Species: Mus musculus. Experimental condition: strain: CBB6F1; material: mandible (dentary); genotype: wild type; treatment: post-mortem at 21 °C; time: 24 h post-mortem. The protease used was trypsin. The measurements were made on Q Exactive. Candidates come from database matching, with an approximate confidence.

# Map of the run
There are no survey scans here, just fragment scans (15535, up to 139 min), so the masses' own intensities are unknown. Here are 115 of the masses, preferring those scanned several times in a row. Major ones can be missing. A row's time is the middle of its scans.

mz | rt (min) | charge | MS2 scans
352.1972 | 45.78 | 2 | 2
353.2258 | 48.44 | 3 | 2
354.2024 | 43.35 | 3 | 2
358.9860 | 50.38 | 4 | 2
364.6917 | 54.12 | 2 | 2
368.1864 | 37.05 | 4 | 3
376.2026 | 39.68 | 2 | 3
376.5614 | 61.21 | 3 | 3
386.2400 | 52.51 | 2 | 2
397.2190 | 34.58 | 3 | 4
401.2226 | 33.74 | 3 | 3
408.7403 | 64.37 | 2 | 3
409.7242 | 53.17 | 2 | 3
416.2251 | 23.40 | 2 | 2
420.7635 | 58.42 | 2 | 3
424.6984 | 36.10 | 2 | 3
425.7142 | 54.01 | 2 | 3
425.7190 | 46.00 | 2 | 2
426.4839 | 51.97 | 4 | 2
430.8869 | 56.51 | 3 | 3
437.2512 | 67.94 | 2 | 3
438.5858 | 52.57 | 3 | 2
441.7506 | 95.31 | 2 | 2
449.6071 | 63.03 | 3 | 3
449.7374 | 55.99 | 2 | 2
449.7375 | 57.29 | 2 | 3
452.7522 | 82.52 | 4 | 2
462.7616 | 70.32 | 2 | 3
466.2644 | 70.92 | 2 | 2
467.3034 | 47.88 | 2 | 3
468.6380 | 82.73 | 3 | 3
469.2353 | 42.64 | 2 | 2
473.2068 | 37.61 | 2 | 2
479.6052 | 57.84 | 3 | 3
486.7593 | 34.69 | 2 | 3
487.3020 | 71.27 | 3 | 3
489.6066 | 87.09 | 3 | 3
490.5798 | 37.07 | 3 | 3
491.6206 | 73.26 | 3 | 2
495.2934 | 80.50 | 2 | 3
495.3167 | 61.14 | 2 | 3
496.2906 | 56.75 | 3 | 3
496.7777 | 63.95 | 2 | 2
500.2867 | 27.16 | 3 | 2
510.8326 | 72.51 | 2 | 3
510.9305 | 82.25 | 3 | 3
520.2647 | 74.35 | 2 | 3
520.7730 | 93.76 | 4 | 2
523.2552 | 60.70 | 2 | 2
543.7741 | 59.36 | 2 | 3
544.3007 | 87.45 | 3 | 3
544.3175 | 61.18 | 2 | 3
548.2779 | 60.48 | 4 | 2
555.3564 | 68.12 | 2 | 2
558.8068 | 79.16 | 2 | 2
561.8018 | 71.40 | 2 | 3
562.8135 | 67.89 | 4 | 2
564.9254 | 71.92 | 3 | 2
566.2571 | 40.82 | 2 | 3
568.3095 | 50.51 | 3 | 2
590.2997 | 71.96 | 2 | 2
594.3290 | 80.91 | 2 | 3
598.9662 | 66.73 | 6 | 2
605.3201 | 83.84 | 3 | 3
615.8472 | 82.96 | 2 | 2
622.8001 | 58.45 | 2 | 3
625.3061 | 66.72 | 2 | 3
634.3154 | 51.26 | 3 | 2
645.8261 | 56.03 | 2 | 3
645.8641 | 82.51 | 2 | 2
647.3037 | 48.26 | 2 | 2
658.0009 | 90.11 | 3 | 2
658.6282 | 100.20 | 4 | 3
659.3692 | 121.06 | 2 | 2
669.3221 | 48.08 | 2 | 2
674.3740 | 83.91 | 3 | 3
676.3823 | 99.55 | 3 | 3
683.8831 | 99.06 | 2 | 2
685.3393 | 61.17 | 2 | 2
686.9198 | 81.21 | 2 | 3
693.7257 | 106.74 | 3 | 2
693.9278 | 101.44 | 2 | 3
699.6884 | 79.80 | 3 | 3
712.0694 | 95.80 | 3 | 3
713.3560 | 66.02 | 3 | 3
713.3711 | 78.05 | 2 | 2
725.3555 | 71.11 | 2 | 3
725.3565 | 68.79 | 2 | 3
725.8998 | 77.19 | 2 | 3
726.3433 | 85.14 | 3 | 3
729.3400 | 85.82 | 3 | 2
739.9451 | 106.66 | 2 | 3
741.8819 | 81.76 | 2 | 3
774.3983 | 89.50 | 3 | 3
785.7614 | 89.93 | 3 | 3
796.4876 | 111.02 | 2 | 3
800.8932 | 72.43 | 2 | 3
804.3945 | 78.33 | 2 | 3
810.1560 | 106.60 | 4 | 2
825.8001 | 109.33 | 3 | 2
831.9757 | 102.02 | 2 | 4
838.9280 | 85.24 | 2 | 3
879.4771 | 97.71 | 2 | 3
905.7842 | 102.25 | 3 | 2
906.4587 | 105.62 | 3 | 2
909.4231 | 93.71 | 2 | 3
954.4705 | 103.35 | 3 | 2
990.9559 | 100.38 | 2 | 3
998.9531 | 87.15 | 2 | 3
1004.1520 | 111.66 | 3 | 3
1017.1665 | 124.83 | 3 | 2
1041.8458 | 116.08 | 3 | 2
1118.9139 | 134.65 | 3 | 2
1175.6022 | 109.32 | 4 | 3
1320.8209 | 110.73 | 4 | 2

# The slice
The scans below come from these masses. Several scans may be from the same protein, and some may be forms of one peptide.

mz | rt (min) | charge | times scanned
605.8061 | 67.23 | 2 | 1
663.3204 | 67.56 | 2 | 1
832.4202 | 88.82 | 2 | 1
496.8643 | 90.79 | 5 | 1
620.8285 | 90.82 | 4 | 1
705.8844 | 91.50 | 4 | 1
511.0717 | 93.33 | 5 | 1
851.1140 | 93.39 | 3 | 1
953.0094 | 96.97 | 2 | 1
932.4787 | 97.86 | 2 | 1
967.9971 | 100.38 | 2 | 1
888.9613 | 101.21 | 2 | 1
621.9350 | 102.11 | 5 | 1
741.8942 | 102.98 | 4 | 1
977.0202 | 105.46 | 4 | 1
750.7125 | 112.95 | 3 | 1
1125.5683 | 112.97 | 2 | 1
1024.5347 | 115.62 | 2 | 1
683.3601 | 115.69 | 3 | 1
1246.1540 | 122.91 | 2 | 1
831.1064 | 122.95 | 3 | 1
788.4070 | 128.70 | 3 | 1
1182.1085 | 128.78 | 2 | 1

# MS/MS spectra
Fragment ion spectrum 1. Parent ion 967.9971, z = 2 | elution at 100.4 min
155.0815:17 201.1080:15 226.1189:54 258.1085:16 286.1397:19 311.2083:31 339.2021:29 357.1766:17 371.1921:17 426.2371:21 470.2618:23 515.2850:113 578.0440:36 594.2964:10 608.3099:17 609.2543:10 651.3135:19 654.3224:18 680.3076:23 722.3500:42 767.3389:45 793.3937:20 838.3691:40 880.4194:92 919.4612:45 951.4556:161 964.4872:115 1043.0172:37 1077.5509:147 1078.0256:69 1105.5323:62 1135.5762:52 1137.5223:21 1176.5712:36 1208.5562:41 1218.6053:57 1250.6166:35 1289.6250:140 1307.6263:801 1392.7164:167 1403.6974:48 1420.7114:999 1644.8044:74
Assignments: 515.2850 is y6 | 286.1397 is b3 | 357.1766 is b4 | 470.2618 is b5 | 964.4872 is b11 | 1307.6263 is b14 | 654.3224 is b14++ | 1420.7114 is b15 | 1218.6053 is y13-H2O | 1289.6250 is b14-H2O | 1392.7164 is a15 | 155.0815 is int(PG) | 226.1189 is int(PGA) | 258.1085 is int(ADA) | 339.2021 is int(LPGA) | 371.1921 is int(ADAL) | 426.2371 is int(PGALS)
Candidate peptides:
  VADALASAAGHLDDLPGALSA (prob. 90%)
Protein: Hemoglobin subunit alpha (Hba, P01942) (or a close relative)

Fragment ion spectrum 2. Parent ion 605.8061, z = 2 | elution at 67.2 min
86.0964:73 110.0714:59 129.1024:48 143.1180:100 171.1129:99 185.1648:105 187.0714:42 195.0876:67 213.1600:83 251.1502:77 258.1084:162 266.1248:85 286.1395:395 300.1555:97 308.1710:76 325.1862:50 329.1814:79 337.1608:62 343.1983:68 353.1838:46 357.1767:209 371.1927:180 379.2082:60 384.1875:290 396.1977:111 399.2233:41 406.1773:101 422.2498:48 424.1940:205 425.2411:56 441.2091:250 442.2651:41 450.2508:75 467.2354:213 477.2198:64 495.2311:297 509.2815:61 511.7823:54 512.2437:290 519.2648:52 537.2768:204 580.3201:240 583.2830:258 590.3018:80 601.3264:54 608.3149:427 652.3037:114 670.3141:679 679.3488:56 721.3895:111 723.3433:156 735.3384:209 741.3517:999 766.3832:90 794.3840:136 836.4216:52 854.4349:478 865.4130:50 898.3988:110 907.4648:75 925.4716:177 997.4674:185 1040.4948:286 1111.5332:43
Assignments: 384.1875 is y3 | 441.2091 is y4 | 512.2437 is y5 | 583.2830 is y6 | 670.3141 is y7 | 741.3517 is y8 | 854.4349 is y9 | 925.4716 is y10 | 1040.4948 is y11 | 1111.5332 is y12 | 171.1129 is b2 | 286.1395 is b3 | 357.1767 is b4 | 652.3037 is y7-H2O | 723.3433 is y8-H2O | 836.4216 is y9-H2O | 907.4648 is y10-H2O | 143.1180 is a2 | 329.1814 is a4 | 187.0714 is int(AD) | 195.0876 is int(GH) | 251.1502 is int(HL) | 258.1084 is int(ADA) | 266.1248 is int(AGH) | 300.1555 is int(DAL) | 308.1710 is int(GHL) | 337.1608 is int(AAGH) | 343.1983 is int(ALAS) | 371.1927 is int(ADAL) | 379.2082 is int(AGHL) | 86.0964 is imm(L/I) | 110.0714 is imm(H)
Candidate peptides:
  VADALASAAGHLD (prob. 99%)
Protein: Hemoglobin subunit alpha (Hba, P01942) (or a close relative)

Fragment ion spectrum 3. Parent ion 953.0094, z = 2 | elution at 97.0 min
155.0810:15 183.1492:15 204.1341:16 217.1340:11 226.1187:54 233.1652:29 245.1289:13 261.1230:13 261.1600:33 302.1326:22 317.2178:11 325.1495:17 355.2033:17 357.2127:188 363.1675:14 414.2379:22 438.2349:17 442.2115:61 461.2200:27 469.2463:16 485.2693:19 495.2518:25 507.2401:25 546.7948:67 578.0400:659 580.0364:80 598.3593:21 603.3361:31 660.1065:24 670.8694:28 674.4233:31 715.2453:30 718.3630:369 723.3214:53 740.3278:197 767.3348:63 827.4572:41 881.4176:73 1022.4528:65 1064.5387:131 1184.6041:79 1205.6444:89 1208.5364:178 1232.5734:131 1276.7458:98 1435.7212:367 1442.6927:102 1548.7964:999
Assignments: 357.2127 is y4 | 414.2379 is b4 | 485.2693 is b5 | 598.3593 is b6 | 827.4572 is b9 | 546.7948 is b12++ | 1205.6444 is b13 | 603.3361 is b13++ | 1435.7212 is b15 | 718.3630 is b15++ | 1548.7964 is b16 | 495.2518 is y10-H2O++ | 155.0810 is int(PG) | 226.1187 is int(PGA)
Candidate peptides:
  KVADALASAAGHLDDLPGAL (prob. 90%)
Protein: Hemoglobin subunit alpha (Hba, P01942) (or a close relative)

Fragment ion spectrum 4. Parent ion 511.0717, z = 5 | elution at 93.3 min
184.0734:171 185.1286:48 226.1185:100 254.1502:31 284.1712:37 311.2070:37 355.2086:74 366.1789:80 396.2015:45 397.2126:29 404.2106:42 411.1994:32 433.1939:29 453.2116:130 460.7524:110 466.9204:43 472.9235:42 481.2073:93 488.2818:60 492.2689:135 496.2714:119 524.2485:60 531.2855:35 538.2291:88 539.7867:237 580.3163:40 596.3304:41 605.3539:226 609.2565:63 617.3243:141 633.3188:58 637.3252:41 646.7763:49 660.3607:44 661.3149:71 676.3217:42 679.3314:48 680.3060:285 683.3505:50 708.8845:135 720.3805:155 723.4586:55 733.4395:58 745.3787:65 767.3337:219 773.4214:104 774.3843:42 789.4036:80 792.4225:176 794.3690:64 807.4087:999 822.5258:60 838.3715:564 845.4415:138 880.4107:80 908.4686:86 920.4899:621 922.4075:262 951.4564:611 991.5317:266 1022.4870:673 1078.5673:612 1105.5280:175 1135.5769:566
Assignments: 284.1712 is y2 | 355.2086 is y3 | 492.2689 is y4 | 605.3539 is y5 | 720.3805 is y6 | 807.4087 is y7 | 404.2106 is y7++ | 920.4899 is y8 | 460.7524 is y8++ | 991.5317 is y9 | 496.2714 is y9++ | 1078.5673 is y10 | 539.7867 is y10++ | 596.3304 is y11++ | 660.3607 is y13++ | 708.8845 is y14++ | 472.9235 is y14+++ | 185.1286 is b2 | 1022.4870 is b11 | 1135.5769 is b12 | 789.4036 is y7-H2O | 226.1185 is int(PGA) | 366.1789 is int(HLD) | 453.2116 is int(SDLH) | 481.2073 is int(HLDD)
Candidate peptides:
  ALASAAGHLDDLPGALSALSDLHAHK (prob. 99%)
Protein: Hemoglobin subunit alpha (Hba, P01942) (or a close relative)

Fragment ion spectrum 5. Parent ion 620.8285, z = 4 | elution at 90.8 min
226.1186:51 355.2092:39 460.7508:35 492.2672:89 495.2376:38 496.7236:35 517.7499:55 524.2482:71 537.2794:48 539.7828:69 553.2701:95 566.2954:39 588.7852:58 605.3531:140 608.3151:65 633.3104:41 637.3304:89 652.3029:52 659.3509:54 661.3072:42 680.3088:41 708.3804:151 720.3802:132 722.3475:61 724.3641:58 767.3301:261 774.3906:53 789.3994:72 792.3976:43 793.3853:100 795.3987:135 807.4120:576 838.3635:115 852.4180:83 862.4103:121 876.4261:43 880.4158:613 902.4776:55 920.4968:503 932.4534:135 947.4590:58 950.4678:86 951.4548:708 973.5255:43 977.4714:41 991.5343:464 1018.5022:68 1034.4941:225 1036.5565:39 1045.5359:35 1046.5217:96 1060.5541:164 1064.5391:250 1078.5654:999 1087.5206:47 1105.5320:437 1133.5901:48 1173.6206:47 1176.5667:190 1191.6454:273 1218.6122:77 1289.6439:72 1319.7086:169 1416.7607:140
Against scan 4, the neutral mass is about 71.04 Da lighter. Recurring here: scan 4's y5, y6, y7, y8, y8++, y9, y10 and y10++. Shifted by that mass: that scan's b11 to 951.4548 (b10 here), b12 to 1064.5391 (b11 here).
Assignments: 355.2092 is y3 | 492.2672 is y4 | 605.3531 is y5 | 720.3802 is y6 | 807.4120 is y7 | 920.4968 is y8 | 460.7508 is y8++ | 991.5343 is y9 | 1078.5654 is y10 | 539.7828 is y10++ | 1191.6454 is y11 | 1319.7086 is y13 | 1416.7607 is y14 | 608.3151 is b7 | 951.4548 is b10 | 1064.5391 is b11 | 1218.6122 is b13 | 1289.6439 is b14 | 789.3994 is y7-H2O | 902.4776 is y8-H2O | 973.5255 is y9-H2O | 1060.5541 is y10-H2O | 1046.5217 is b11-H2O | 226.1186 is int(PGA)
Candidate peptides:
  LASAAGHLDDLPGALSALSDLHAHK (prob. 99%)
Protein: Hemoglobin subunit alpha (Hba, P01942) (or a close relative)

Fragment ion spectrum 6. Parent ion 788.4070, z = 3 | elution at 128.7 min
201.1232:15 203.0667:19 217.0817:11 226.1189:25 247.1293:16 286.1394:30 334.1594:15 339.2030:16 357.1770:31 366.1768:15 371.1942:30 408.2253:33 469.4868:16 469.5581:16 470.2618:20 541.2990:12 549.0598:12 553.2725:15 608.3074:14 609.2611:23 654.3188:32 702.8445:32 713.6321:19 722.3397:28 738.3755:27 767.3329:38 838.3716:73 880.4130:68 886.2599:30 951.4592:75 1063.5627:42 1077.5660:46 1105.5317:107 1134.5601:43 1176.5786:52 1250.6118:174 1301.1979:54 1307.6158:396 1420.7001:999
Against scan 1, the neutral mass is about 428.22 Da heavier. Recurring here: scan 1's b3, b4, b5, b14, b14++ and b15.
Assignments: 247.1293 is y2 | 334.1594 is y3 | 286.1394 is b3 | 357.1770 is b4 | 470.2618 is b5 | 541.2990 is b6 | 1077.5660 is b12 | 1307.6158 is b14 | 654.3188 is b14++ | 1420.7001 is b15 | 201.1232 is int(LS) | 203.0667 is int(SD) | 226.1189 is int(PGA) | 339.2030 is int(LPGA) | 366.1768 is int(HLD) | 371.1942 is int(ADAL)
Candidate peptides:
  VADALASAAGHLDDLPGALSALSDL (prob. 90%)
Protein: Hemoglobin subunit alpha (Hba, P01942) (or a close relative)

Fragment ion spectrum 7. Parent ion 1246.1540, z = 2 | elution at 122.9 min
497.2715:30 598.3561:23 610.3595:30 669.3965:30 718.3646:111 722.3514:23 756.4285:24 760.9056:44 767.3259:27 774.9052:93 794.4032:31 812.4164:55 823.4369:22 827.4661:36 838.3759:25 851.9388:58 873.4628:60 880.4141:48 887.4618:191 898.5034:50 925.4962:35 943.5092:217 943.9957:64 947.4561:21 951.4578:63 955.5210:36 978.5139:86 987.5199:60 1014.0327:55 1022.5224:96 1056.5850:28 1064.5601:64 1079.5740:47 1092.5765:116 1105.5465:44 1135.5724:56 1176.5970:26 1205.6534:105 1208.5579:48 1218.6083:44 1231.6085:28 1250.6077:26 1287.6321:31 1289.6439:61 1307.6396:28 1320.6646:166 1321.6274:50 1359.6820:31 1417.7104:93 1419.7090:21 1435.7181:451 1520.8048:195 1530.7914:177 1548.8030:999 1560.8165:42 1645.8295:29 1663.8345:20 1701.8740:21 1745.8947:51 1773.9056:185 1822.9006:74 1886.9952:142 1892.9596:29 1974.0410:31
Against scan 6, this peptide measures about 128.09 Da heavier. Shifted by that mass, divided by the ion's charge: scan 6's b5 to 598.3561 (b6 here), b6 to 669.3965 (b7 here), b12 to 1205.6534 (b13 here), b14 to 1435.7181 (b15 here), b14++ to 718.3646 (b15++ here).
Assignments: 943.5092 is y10 | 1056.5850 is y11 | 1822.9006 is y19 | 598.3561 is b6 | 669.3965 is b7 | 756.4285 is b8 | 827.4661 is b9 | 898.5034 is b10 | 955.5210 is b11 | 1092.5765 is b12 | 1205.6534 is b13 | 1320.6646 is b14 | 1435.7181 is b15 | 718.3646 is b15++ | 1548.8030 is b16 | 774.9052 is b16++ | 1645.8295 is b17 | 823.4369 is b17++ | 851.9388 is b18++ | 1773.9056 is b19 | 887.4618 is b19++ | 1886.9952 is b20 | 943.9957 is b20++ | 1974.0410 is b21 | 987.5199 is b21++ | 1079.5740 is b23++ | 925.4962 is y10-H2O | 1417.7104 is b15-H2O | 1530.7914 is b16-H2O | 978.5139 is b21-H2O++ | 1014.0327 is b22-H2O++ | 1520.8048 is a16 | 497.2715 is int(PGALSA)
Candidate peptides:
  KVADALASAAGHLDDLPGALSALSDL (prob. 99%)
Protein: Hemoglobin subunit alpha (Hba, P01942) (or a close relative)

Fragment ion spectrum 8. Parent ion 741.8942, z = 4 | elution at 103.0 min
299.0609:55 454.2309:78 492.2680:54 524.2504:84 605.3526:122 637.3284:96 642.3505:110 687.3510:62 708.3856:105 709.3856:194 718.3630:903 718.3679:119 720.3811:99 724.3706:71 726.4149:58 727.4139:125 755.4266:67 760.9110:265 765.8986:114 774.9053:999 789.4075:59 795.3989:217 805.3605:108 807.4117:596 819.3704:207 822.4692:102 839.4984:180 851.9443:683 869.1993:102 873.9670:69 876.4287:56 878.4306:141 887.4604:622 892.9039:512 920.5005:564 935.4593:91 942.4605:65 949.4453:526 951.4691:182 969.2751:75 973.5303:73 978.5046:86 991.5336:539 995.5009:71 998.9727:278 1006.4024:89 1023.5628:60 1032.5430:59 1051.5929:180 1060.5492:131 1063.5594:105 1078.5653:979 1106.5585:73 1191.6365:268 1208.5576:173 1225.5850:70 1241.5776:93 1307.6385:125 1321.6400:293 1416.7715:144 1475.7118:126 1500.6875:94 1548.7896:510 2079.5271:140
Against scan 4, the neutral mass is about 413.23 Da heavier. Recurring here: scan 4's y4, y5, y6, y7, y8, y9 and y10.
Assignments: 492.2680 is y4 | 605.3526 is y5 | 720.3811 is y6 | 807.4117 is y7 | 920.5005 is y8 | 991.5336 is y9 | 1078.5653 is y10 | 1416.7715 is y14 | 718.3630 is b15++ | 774.9053 is b16++ | 851.9443 is b18++ | 887.4604 is b19++ | 789.4075 is y7-H2O | 973.5303 is y9-H2O | 1060.5492 is y10-H2O | 765.8986 is b16-H2O++
Candidate peptides:
  KVADALASAAGHLDDLPGALSALSDLHAHK (prob. 90%)
Protein: Hemoglobin subunit alpha (Hba, P01942) (or a close relative)

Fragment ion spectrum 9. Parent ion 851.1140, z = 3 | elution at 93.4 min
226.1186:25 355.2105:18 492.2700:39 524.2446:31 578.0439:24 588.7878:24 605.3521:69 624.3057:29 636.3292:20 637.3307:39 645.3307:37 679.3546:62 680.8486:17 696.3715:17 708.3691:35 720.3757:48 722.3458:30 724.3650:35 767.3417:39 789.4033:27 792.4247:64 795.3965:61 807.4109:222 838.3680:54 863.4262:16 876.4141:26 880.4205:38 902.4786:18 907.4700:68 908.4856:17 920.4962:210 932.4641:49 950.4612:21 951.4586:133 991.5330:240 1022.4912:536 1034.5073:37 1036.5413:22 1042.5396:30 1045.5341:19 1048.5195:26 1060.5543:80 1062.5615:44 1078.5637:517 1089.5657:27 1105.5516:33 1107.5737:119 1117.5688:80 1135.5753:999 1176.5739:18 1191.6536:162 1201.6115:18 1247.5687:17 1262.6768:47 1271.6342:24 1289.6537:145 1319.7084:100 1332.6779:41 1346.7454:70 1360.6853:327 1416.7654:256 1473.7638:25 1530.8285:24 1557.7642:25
The same neutral mass as scan 4, in a different charge state and at about the same time. The peaks in common include scan 4's y3, y4, y5, y6, y7, y8, y9 and y10.
Assignments: 355.2105 is y3 | 492.2700 is y4 | 605.3521 is y5 | 720.3757 is y6 | 807.4109 is y7 | 920.4962 is y8 | 991.5330 is y9 | 1078.5637 is y10 | 1191.6536 is y11 | 1262.6768 is y12 | 1319.7084 is y13 | 1416.7654 is y14 | 679.3546 is b8 | 792.4247 is b9 | 907.4700 is b10 | 1022.4912 is b11 | 1135.5753 is b12 | 1289.6537 is b14 | 645.3307 is b14++ | 1360.6853 is b15 | 680.8486 is b15++ | 1473.7638 is b16 | 789.4033 is y7-H2O | 902.4786 is y8-H2O | 1060.5543 is y10-H2O | 1117.5688 is b12-H2O | 1271.6342 is b14-H2O | 636.3292 is b14-H2O++ | 1107.5737 is a12 | 226.1186 is int(PGA)
Candidate peptides:
  ALASAAGHLDDLPGALSALSDLHAHK (prob. 99%)
Protein: Hemoglobin subunit alpha (Hba, P01942) (or a close relative)

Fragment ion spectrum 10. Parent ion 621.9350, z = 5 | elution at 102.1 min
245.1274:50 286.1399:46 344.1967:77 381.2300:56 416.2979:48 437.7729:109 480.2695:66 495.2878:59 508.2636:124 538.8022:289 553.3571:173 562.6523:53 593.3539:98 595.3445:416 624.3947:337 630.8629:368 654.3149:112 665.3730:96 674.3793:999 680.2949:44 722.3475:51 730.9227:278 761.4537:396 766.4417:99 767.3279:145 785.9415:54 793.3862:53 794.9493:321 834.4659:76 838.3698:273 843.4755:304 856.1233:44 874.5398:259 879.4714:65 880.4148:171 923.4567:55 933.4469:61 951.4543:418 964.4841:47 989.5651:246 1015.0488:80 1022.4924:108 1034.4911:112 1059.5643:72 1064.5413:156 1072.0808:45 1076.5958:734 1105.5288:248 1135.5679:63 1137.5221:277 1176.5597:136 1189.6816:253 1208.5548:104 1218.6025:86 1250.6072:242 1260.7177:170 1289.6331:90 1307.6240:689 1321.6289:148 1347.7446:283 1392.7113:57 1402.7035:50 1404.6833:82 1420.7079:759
Compared with scan 6, the neutral mass is about 742.44 Da heavier. Recurring here: scan 6's b3, b14, b14++ and b15. Moved by the same mass: that scan's y2 to 989.5651 (y8 here), y3 to 1076.5958 (y9 here).
Assignments: 416.2979 is y3 | 553.3571 is y4 | 624.3947 is y5 | 761.4537 is y6 | 381.2300 is y6++ | 874.5398 is y7 | 437.7729 is y7++ | 989.5651 is y8 | 495.2878 is y8++ | 1076.5958 is y9 | 538.8022 is y9++ | 1189.6816 is y10 | 595.3445 is y10++ | 1260.7177 is y11 | 630.8629 is y11++ | 1347.7446 is y12 | 674.3793 is y12++ | 730.9227 is y13++ | 766.4417 is y14++ | 794.9493 is y15++ | 843.4755 is y16++ | 562.6523 is y16+++ | 1015.0488 is y19++ | 879.4714 is y26+++ | 286.1399 is b3 | 964.4841 is b11 | 1307.6240 is b14 | 654.3149 is b14++ | 1420.7079 is b15 | 665.3730 is y12-H2O++ | 785.9415 is y15-H2O++ | 834.4659 is y16-H2O++ | 1059.5643 is b12-H2O | 1402.7035 is b15-H2O | 1392.7113 is a15
Candidate peptides:
  VADALASAAGHLDDLPGALSALSDLHAHKLR (prob. 99%)
Protein: Hemoglobin subunit alpha (Hba, P01942) (or a close relative)

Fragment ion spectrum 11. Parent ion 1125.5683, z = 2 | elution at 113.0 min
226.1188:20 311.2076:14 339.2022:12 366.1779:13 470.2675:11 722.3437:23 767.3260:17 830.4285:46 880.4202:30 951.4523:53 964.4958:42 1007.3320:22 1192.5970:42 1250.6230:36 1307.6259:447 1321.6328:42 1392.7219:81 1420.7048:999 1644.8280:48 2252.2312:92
Compared with scan 6, this peptide measures about 113.08 Da lighter. Shared peaks include that scan's b5, b14 and b15. Shifted by that mass: scan 6's b12 to 964.4958 (b11 here).
Assignments: 830.4285 is y9 | 470.2675 is b5 | 964.4958 is b11 | 1192.5970 is b13 | 1307.6259 is b14 | 1420.7048 is b15 | 1392.7219 is a15 | 226.1188 is int(PGA) | 339.2022 is int(LPGA) | 366.1779 is int(HLD)
Candidate peptides:
  VADALASAAGHLDDLPGALSALSD (prob. 60%)
Protein: Hemoglobin subunit alpha (Hba, P01942) (or a close relative), if the peptide is right

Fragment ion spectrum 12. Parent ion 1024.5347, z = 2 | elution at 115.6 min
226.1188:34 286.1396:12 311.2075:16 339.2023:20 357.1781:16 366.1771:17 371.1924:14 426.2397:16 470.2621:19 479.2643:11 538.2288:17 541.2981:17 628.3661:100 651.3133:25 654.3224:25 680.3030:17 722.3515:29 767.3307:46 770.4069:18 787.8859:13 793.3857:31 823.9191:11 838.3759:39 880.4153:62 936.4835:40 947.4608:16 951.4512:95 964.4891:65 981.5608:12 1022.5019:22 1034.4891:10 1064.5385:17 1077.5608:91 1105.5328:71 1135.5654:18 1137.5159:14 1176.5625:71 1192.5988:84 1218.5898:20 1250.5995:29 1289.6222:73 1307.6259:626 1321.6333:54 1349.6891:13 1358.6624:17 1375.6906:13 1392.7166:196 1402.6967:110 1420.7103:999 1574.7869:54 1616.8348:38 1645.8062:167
Compared with scan 1, the neutral mass is about 113.08 Da heavier. Recurring here: scan 1's b3, b4, b5, b11, b14, b14++ and b15. Shifted by that mass: that scan's y6 to 628.3661 (y7 here).
Assignments: 628.3661 is y7 | 286.1396 is b3 | 357.1781 is b4 | 470.2621 is b5 | 541.2981 is b6 | 770.4069 is b9 | 964.4891 is b11 | 1077.5608 is b12 | 1192.5988 is b13 | 1307.6259 is b14 | 654.3224 is b14++ | 1420.7103 is b15 | 1574.7869 is b17 | 787.8859 is b17++ | 1645.8062 is b18 | 1289.6222 is b14-H2O | 1402.6967 is b15-H2O | 1392.7166 is a15 | 226.1188 is int(PGA) | 339.2023 is int(LPGA) | 366.1771 is int(HLD) | 371.1924 is int(ADAL)
Candidate peptides:
  VADALASAAGHLDDLPGALSAL (prob. 99%)
Protein: Hemoglobin subunit alpha (Hba, P01942) (or a close relative)

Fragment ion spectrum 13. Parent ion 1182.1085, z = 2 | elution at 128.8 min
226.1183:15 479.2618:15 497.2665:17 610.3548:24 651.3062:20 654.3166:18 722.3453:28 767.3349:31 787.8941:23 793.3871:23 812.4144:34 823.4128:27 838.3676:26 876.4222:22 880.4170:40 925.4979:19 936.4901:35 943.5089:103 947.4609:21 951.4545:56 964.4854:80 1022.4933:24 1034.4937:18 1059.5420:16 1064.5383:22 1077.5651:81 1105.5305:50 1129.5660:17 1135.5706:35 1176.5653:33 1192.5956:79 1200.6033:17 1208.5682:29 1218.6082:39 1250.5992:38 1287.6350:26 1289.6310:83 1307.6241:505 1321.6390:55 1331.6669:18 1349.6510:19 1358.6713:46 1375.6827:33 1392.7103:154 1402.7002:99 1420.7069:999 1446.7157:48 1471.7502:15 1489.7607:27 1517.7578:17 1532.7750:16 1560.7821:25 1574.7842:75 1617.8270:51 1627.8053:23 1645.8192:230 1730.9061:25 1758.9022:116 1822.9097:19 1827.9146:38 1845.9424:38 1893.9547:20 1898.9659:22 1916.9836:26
Same neutral mass as scan 6, in a different charge state and at about the same time. Recurring here: that scan's b12, b14, b14++ and b15.
Assignments: 943.5089 is y10 | 1822.9097 is y19 | 1893.9547 is y20 | 964.4854 is b11 | 1077.5651 is b12 | 1192.5956 is b13 | 1307.6241 is b14 | 654.3166 is b14++ | 1420.7069 is b15 | 1517.7578 is b16 | 1574.7842 is b17 | 787.8941 is b17++ | 1645.8192 is b18 | 823.4128 is b18++ | 1758.9022 is b19 | 1845.9424 is b20 | 1916.9836 is b21 | 925.4979 is y10-H2O | 1402.7002 is b15-H2O | 1627.8053 is b18-H2O | 1827.9146 is b20-H2O | 1898.9659 is b21-H2O | 936.4901 is a11 | 1392.7103 is a15 | 1489.7607 is a16 | 1617.8270 is a18 | 1730.9061 is a19 | 226.1183 is int(PGA)
Candidate peptides:
  VADALASAAGHLDDLPGALSALSDL (prob. 99%)
Protein: Hemoglobin subunit alpha (Hba, P01942) (or a close relative)

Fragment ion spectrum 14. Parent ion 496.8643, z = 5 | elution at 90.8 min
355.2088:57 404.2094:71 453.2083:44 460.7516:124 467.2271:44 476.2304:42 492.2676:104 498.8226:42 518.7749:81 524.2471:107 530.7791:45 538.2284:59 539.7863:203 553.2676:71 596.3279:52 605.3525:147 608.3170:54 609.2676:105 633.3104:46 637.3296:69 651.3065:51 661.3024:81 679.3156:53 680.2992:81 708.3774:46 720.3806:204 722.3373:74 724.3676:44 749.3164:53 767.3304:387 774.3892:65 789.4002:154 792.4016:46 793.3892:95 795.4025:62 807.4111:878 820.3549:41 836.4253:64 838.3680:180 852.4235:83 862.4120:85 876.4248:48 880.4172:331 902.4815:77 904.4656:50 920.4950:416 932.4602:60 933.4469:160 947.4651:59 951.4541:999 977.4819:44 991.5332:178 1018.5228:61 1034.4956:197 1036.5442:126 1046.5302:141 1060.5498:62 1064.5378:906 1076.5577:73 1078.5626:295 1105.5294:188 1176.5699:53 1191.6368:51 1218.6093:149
The same neutral mass as scan 5, at another charge and at about the same time. Shared peaks include scan 5's y5, y6, y7, y8, y8++, y9, y10 and y10++.
Assignments: 355.2088 is y3 | 492.2676 is y4 | 605.3525 is y5 | 720.3806 is y6 | 807.4111 is y7 | 404.2094 is y7++ | 920.4950 is y8 | 460.7516 is y8++ | 991.5332 is y9 | 1078.5626 is y10 | 539.7863 is y10++ | 596.3279 is y11++ | 608.3170 is b7 | 836.4253 is b9 | 951.4541 is b10 | 476.2304 is b10++ | 1064.5378 is b11 | 1218.6093 is b13 | 789.4002 is y7-H2O | 902.4815 is y8-H2O | 1060.5498 is y10-H2O | 530.7791 is y10-H2O++ | 933.4469 is b10-H2O | 467.2271 is b10-H2O++ | 1046.5302 is b11-H2O | 1036.5442 is a11 | 453.2083 is int(SDLH)
Candidate peptides:
  LASAAGHLDDLPGALSALSDLHAHK (prob. 99%)
Protein: Hemoglobin subunit alpha (Hba, P01942) (or a close relative)

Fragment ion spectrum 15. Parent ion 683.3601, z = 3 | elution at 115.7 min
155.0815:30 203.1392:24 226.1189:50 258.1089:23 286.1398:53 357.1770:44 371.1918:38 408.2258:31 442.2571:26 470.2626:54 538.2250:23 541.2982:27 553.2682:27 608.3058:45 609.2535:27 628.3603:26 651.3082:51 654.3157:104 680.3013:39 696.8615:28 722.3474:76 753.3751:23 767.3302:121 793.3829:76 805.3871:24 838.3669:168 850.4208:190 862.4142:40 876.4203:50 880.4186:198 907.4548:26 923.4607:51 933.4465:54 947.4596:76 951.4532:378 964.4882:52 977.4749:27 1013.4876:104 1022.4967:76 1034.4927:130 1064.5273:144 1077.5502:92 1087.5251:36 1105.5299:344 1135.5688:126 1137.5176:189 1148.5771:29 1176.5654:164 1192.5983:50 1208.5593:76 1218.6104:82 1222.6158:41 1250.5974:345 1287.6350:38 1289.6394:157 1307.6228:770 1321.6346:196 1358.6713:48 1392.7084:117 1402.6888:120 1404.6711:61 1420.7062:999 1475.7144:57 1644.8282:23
Same neutral mass as scan 12, in a different charge state and at about the same time. The peaks in common include that scan's b5, b6, b11, b13, b14, b14++, b15 and y7.
Assignments: 203.1392 is y2 | 628.3603 is y7 | 286.1398 is b3 | 357.1770 is b4 | 470.2626 is b5 | 541.2982 is b6 | 964.4882 is b11 | 1192.5983 is b13 | 1307.6228 is b14 | 654.3157 is b14++ | 1420.7062 is b15 | 1402.6888 is b15-H2O | 1392.7084 is a15 | 226.1189 is int(PGA) | 258.1089 is int(ADA) | 371.1918 is int(ADAL)
Candidate peptides:
  VADALASAAGHLDDLPGALSAL (prob. 90%)
Protein: Hemoglobin subunit alpha (Hba, P01942) (or a close relative)

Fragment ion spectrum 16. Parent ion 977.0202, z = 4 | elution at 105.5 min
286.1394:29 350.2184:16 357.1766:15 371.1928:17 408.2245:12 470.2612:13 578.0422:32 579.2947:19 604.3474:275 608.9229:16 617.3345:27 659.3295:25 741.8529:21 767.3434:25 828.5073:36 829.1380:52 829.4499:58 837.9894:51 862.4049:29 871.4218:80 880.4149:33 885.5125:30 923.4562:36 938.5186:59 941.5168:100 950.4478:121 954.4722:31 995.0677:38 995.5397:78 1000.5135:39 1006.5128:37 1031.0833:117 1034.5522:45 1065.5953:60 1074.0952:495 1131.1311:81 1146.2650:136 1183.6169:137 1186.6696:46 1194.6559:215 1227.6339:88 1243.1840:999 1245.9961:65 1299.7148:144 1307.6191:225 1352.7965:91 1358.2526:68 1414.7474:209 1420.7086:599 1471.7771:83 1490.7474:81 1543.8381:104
Compared with scan 10, the neutral mass is about 799.41 Da heavier. Recurring here: scan 10's b3, b14 and b15. Shifted by that mass, divided by the ion's charge: that scan's y4 to 1352.7965 (y11 here), y9++ to 938.5186 (y16++ here), y10++ to 995.0677 (y17++ here), y12++ to 1074.0952 (y19++ here), y15++ to 1194.6559 (y22++ here).
Assignments: 408.2245 is y3 | 604.3474 is y5 | 1352.7965 is y11 | 938.5186 is y16++ | 995.0677 is y17++ | 1074.0952 is y19++ | 1194.6559 is y22++ | 1243.1840 is y23++ | 829.1380 is y23+++ | 1299.7148 is y24++ | 1414.7474 is y26++ | 1183.6169 is y34+++ | 286.1394 is b3 | 357.1766 is b4 | 470.2612 is b5 | 1307.6191 is b14 | 1420.7086 is b15 | 923.4562 is b20++ | 1543.8381 is y13-NH3 | 1065.5953 is y19-NH3++ | 1006.5128 is b22-H2O++ | 371.1928 is int(ADAL)
Candidate peptides:
  VADALASAAGHLDDLPGALSALSDLHAHKLRVDPVNFK (prob. 90%)
Protein: Hemoglobin subunit alpha (Hba, P01942) (or a close relative)

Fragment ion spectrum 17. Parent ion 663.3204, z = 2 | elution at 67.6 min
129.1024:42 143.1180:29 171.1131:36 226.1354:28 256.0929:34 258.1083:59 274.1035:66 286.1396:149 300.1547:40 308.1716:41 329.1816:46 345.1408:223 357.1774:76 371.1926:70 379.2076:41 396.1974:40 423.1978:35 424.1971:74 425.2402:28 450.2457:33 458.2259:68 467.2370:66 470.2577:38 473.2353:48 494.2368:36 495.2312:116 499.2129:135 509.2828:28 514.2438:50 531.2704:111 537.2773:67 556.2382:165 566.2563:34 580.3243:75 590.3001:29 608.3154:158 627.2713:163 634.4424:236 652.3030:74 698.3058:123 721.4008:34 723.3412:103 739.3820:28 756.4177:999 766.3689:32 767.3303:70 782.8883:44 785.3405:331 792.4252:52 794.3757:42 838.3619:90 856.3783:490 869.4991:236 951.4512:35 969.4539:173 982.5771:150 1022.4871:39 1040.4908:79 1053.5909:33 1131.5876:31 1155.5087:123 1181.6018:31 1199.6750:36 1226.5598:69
Against scan 2, the neutral mass is about 115.03 Da heavier. Shared peaks include scan 2's b2, b3 and b4. Shifted by that mass: scan 2's y3 to 499.2129 (y4 here), y4 to 556.2382 (y5 here), y5 to 627.2713 (y6 here), y6 to 698.3058 (y7 here), y7 to 785.3405 (y8 here).
Assignments: 499.2129 is y4 | 556.2382 is y5 | 627.2713 is y6 | 698.3058 is y7 | 785.3405 is y8 | 856.3783 is y9 | 969.4539 is y10 | 1040.4908 is y11 | 1155.5087 is y12 | 1226.5598 is y13 | 171.1131 is b2 | 286.1396 is b3 | 357.1774 is b4 | 470.2577 is b5 | 767.3303 is y8-H2O | 838.3619 is y9-H2O | 951.4512 is y10-H2O | 1022.4871 is y11-H2O | 143.1180 is a2 | 329.1816 is a4 | 258.1083 is int(ADA) | 300.1547 is int(DAL) | 308.1716 is int(GHL) | 371.1926 is int(ADAL) | 379.2076 is int(AGHL) | 423.1978 is int(GHLD)
Candidate peptides:
  VADALASAAGHLDD (prob. 99%)
Protein: Hemoglobin subunit alpha (Hba, P01942) (or a close relative)

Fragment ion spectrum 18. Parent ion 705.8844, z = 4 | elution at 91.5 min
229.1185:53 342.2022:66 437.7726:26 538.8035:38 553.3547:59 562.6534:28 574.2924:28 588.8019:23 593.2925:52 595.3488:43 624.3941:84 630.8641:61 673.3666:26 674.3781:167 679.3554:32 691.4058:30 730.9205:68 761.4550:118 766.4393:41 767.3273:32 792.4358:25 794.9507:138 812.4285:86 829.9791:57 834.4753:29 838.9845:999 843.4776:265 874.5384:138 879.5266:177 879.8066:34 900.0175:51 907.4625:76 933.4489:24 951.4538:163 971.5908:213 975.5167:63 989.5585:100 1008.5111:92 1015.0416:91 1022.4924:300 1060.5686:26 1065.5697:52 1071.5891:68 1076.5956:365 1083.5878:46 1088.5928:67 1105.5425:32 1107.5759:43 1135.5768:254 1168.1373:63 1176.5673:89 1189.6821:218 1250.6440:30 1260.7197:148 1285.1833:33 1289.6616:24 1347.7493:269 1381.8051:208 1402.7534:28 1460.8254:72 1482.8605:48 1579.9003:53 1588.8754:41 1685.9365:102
Relative to scan 4, the neutral mass is about 269.19 Da heavier. Recurring here: scan 4's b11 and b12. Shifted by that mass: scan 4's y2 to 553.3547 (y4 here), y3 to 624.3941 (y5 here), y4 to 761.4550 (y6 here), y5 to 874.5384 (y7 here), y6 to 989.5585 (y8 here).
Assignments: 553.3547 is y4 | 624.3941 is y5 | 761.4550 is y6 | 874.5384 is y7 | 437.7726 is y7++ | 989.5585 is y8 | 1076.5956 is y9 | 538.8035 is y9++ | 1189.6821 is y10 | 595.3488 is y10++ | 1260.7197 is y11 | 630.8641 is y11++ | 1347.7493 is y12 | 674.3781 is y12++ | 1460.8254 is y13 | 730.9205 is y13++ | 766.4393 is y14++ | 794.9507 is y15++ | 1685.9365 is y16 | 843.4776 is y16++ | 562.6534 is y16+++ | 900.0175 is y17++ | 1015.0416 is y19++ | 1071.5891 is y20++ | 679.3554 is b8 | 792.4358 is b9 | 907.4625 is b10 | 1022.4924 is b11 | 1135.5768 is b12 | 834.4753 is y16-H2O++ | 1107.5759 is a12 | 229.1185 is int(LD)
Candidate peptides:
  ALASAAGHLDDLPGALSALSDLHAHKLR (prob. 99%)
Protein: Hemoglobin subunit alpha (Hba, P01942) (or a close relative)

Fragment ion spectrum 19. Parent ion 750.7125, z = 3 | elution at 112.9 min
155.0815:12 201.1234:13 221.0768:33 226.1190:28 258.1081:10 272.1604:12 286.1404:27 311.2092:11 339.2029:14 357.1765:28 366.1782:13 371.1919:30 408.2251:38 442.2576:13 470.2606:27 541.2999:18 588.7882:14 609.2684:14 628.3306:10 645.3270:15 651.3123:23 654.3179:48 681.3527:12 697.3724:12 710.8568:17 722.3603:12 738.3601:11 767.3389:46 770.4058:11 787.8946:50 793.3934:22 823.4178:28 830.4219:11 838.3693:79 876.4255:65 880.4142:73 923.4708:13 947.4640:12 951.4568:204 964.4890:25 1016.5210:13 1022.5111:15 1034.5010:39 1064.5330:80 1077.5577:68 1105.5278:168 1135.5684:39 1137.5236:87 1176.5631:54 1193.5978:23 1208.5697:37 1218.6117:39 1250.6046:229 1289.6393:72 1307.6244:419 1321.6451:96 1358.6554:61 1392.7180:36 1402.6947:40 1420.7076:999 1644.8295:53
Relative to scan 6, the neutral mass is about 113.08 Da lighter. The peaks in common include scan 6's b3, b4, b5, b6, b14, b14++ and b15. Shifted by that mass: that scan's b12 to 964.4890 (b11 here), y3 to 221.0768 (y2 here).
Assignments: 221.0768 is y2 | 830.4219 is y9 | 286.1404 is b3 | 357.1765 is b4 | 470.2606 is b5 | 541.2999 is b6 | 628.3306 is b7 | 770.4058 is b9 | 964.4890 is b11 | 1307.6244 is b14 | 654.3179 is b14++ | 1420.7076 is b15 | 710.8568 is b15++ | 787.8946 is b17++ | 823.4178 is b18++ | 923.4708 is b20++ | 681.3527 is b8-H2O | 1402.6947 is b15-H2O | 1392.7180 is a15 | 155.0815 is int(PG) | 201.1234 is int(LS) | 226.1190 is int(PGA) | 258.1081 is int(ADA) | 272.1604 is int(LAS) | 339.2029 is int(LPGA) | 366.1782 is int(HLD) | 371.1919 is int(ADAL)
Candidate peptides:
  VADALASAAGHLDDLPGALSALSD (prob. 99%)
Protein: Hemoglobin subunit alpha (Hba, P01942) (or a close relative)

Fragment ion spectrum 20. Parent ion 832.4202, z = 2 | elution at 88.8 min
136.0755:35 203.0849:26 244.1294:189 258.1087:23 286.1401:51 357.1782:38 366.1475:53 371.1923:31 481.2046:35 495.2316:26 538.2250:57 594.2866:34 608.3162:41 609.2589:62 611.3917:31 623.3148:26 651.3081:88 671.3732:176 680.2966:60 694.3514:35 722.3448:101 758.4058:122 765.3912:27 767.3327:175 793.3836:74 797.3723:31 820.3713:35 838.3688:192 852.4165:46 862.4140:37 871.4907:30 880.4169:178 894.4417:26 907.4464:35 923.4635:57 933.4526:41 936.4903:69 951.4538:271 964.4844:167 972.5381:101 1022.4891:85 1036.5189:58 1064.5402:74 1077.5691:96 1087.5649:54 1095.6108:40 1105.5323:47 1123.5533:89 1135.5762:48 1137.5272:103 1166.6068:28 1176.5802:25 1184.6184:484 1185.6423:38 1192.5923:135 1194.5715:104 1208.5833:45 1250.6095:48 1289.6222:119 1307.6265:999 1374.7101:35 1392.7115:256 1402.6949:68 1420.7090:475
Compared with scan 3, the neutral mass is about 241.18 Da lighter. Moved by the same mass: that scan's b6 to 357.1782 (b4 here), b13 to 964.4844 (b11 here), b16 to 1307.6265 (b14 here).
Assignments: 244.1294 is y3 | 894.4417 is y9 | 1036.5189 is y11 | 1123.5533 is y12 | 1194.5715 is y13 | 286.1401 is b3 | 357.1782 is b4 | 964.4844 is b11 | 1077.5691 is b12 | 1192.5923 is b13 | 1307.6265 is b14 | 1420.7090 is b15 | 1105.5323 is y12-H2O | 1176.5802 is y13-H2O | 1289.6222 is b14-H2O | 1402.6949 is b15-H2O | 936.4903 is a11 | 1392.7115 is a15 | 258.1087 is int(ADA) | 371.1923 is int(ADAL) | 481.2046 is int(HLDD)
Candidate peptides:
  VADALASAAGHLDDLPGA (prob. 99%)
Protein: Hemoglobin subunit alpha (Hba, P01942) (or a close relative)

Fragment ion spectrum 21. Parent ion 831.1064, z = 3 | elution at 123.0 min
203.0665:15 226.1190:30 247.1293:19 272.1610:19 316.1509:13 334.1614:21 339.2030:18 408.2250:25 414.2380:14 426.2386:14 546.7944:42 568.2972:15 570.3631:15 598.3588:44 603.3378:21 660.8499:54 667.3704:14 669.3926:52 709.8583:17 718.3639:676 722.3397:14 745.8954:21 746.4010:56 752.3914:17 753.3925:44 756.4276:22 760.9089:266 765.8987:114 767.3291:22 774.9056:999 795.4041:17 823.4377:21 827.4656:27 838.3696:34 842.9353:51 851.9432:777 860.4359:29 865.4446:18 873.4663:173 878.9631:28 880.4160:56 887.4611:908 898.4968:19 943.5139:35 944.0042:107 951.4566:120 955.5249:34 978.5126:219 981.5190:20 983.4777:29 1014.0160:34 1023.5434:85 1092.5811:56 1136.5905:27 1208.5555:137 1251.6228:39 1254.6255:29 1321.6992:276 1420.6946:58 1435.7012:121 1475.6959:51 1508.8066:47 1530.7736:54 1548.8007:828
The same neutral mass as scan 7, at another charge and at about the same time. The peaks in common include scan 7's b15++, b16, b16++, b17++, b18++, b19++, b20++ and y10.
Assignments: 247.1293 is y2 | 334.1614 is y3 | 943.5139 is y10 | 414.2380 is b4 | 598.3588 is b6 | 669.3926 is b7 | 756.4276 is b8 | 827.4656 is b9 | 898.4968 is b10 | 955.5249 is b11 | 1092.5811 is b12 | 546.7944 is b12++ | 603.3378 is b13++ | 660.8499 is b14++ | 718.3639 is b15++ | 1548.8007 is b16 | 774.9056 is b16++ | 823.4377 is b17++ | 851.9432 is b18++ | 887.4611 is b19++ | 944.0042 is b20++ | 316.1509 is y3-H2O | 709.8583 is b15-NH3++ | 765.8987 is b16-H2O++ | 842.9353 is b18-H2O++ | 978.5126 is b21-H2O++ | 570.3631 is a6 | 203.0665 is int(SD) | 226.1190 is int(PGA) | 272.1610 is int(LAS) | 339.2030 is int(LPGA) | 426.2386 is int(PGALS)
Candidate peptides:
  KVADALASAAGHLDDLPGALSALSDL (prob. 99%)
Protein: Hemoglobin subunit alpha (Hba, P01942) (or a close relative)

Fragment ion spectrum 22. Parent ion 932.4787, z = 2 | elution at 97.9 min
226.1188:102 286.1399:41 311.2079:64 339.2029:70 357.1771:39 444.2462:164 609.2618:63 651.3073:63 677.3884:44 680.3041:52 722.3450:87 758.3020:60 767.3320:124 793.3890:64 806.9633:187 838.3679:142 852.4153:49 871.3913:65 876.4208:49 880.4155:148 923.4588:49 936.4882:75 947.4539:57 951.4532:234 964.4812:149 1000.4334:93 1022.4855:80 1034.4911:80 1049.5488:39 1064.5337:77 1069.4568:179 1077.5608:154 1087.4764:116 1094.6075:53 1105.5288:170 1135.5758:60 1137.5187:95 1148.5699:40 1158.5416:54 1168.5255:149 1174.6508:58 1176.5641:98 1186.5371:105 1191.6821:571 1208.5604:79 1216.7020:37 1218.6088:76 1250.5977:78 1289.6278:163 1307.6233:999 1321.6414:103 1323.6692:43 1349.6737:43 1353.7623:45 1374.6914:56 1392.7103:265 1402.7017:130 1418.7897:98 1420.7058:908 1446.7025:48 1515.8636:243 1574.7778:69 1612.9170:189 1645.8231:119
Compared with scan 1, the neutral mass is about 71.04 Da lighter. Recurring here: scan 1's b3, b4, b11, b14 and b15. Moved by the same mass: that scan's y6 to 444.2462 (y5 here).
Assignments: 444.2462 is y5 | 1323.6692 is y14 | 286.1399 is b3 | 357.1771 is b4 | 964.4812 is b11 | 1077.5608 is b12 | 1307.6233 is b14 | 1420.7058 is b15 | 1574.7778 is b17 | 1645.8231 is b18 | 1218.6088 is y13-H2O | 1289.6278 is b14-H2O | 1402.7017 is b15-H2O | 936.4882 is a11 | 1392.7103 is a15 | 923.4588 is precursor-H2O++ | 226.1188 is int(PGA) | 339.2029 is int(LPGA)
Candidate peptides:
  VADALASAAGHLDDLPGALS (prob. 90%)
Protein: Hemoglobin subunit alpha (Hba, P01942) (or a close relative)

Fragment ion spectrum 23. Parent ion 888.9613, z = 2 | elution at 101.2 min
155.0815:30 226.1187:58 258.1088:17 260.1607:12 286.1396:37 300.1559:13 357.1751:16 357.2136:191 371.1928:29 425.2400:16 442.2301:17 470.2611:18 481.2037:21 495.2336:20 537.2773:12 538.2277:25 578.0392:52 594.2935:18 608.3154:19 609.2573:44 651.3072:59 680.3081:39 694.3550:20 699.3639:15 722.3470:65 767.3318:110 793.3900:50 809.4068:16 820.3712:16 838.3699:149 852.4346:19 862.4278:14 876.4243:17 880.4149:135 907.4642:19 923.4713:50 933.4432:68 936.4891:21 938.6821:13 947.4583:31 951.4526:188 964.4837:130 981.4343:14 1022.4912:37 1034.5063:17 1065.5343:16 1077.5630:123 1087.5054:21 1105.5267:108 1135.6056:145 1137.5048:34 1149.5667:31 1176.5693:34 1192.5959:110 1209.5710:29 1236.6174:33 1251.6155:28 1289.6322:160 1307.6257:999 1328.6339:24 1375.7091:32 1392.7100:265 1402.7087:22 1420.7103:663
Against scan 22, this peptide measures about 87.03 Da lighter. Recurring here: scan 22's b3, b4, b11, b12, b14 and b15. Moved by the same mass: that scan's y5 to 357.2136 (y4 here), y14 to 1236.6174 (y13 here).
Assignments: 260.1607 is y3 | 357.2136 is y4 | 1236.6174 is y13 | 286.1396 is b3 | 357.1751 is b4 | 470.2611 is b5 | 699.3639 is b8 | 964.4837 is b11 | 1077.5630 is b12 | 1192.5959 is b13 | 1307.6257 is b14 | 1420.7103 is b15 | 809.4068 is b10-H2O | 1402.7087 is b15-H2O | 936.4891 is a11 | 1392.7100 is a15 | 155.0815 is int(PG) | 226.1187 is int(PGA) | 258.1088 is int(ADA) | 300.1559 is int(DAL) | 371.1928 is int(ADAL) | 481.2037 is int(HLDD)
Candidate peptides:
  VADALASAAGHLDDLPGAL (prob. 98%)
Protein: Hemoglobin subunit alpha (Hba, P01942) (or a close relative)

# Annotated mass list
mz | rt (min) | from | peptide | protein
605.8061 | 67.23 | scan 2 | VADALASAAGHLD | Hba (or a close relative)
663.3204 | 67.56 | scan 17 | VADALASAAGHLDD | Hba (or a close relative)
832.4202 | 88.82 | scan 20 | VADALASAAGHLDDLPGA | Hba (or a close relative)
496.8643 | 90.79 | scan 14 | LASAAGHLDDLPGALSALSDLHAHK | Hba (or a close relative)
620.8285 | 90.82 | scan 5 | LASAAGHLDDLPGALSALSDLHAHK | Hba (or a close relative)
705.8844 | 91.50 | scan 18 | ALASAAGHLDDLPGALSALSDLHAHKLR | Hba (or a close relative)
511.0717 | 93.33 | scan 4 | ALASAAGHLDDLPGALSALSDLHAHK | Hba (or a close relative)
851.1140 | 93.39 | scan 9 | ALASAAGHLDDLPGALSALSDLHAHK | Hba (or a close relative)
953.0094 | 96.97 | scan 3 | KVADALASAAGHLDDLPGAL | Hba (or a close relative)
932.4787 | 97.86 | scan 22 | VADALASAAGHLDDLPGALS | Hba (or a close relative)
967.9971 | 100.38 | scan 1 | VADALASAAGHLDDLPGALSA | Hba (or a close relative)
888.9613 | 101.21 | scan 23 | VADALASAAGHLDDLPGAL | Hba (or a close relative)
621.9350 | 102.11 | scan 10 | VADALASAAGHLDDLPGALSALSDLHAHKLR | Hba (or a close relative)
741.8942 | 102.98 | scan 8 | KVADALASAAGHLDDLPGALSALSDLHAHK | Hba (or a close relative)
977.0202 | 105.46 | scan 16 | VADALASAAGHLDDLPGALSALSDLHAHKLRVDPVNFK | Hba (or a close relative)
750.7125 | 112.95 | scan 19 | VADALASAAGHLDDLPGALSALSD | Hba (or a close relative)
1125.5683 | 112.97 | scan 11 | VADALASAAGHLDDLPGALSALSD (uncertain) | Hba (or a close relative), if the peptide is right
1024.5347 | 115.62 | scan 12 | VADALASAAGHLDDLPGALSAL | Hba (or a close relative)
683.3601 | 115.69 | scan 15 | VADALASAAGHLDDLPGALSAL | Hba (or a close relative)
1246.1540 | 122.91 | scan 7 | KVADALASAAGHLDDLPGALSALSDL | Hba (or a close relative)
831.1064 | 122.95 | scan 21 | KVADALASAAGHLDDLPGALSALSDL | Hba (or a close relative)
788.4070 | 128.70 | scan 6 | VADALASAAGHLDDLPGALSALSDL | Hba (or a close relative)
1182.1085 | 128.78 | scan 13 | VADALASAAGHLDDLPGALSALSDL | Hba (or a close relative)

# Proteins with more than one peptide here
- Scans 1, 2, 3, 4, 5, 6, 7, 8, 9, 10, 12, 13, 14, 15, 16, 17, 18, 19, 20, 21, 22 and 23: 17 peptides of Hemoglobin subunit alpha (Hba, P01942). These scans cover residues 62-100 of its 142 residues. Scan 11 may belong here too.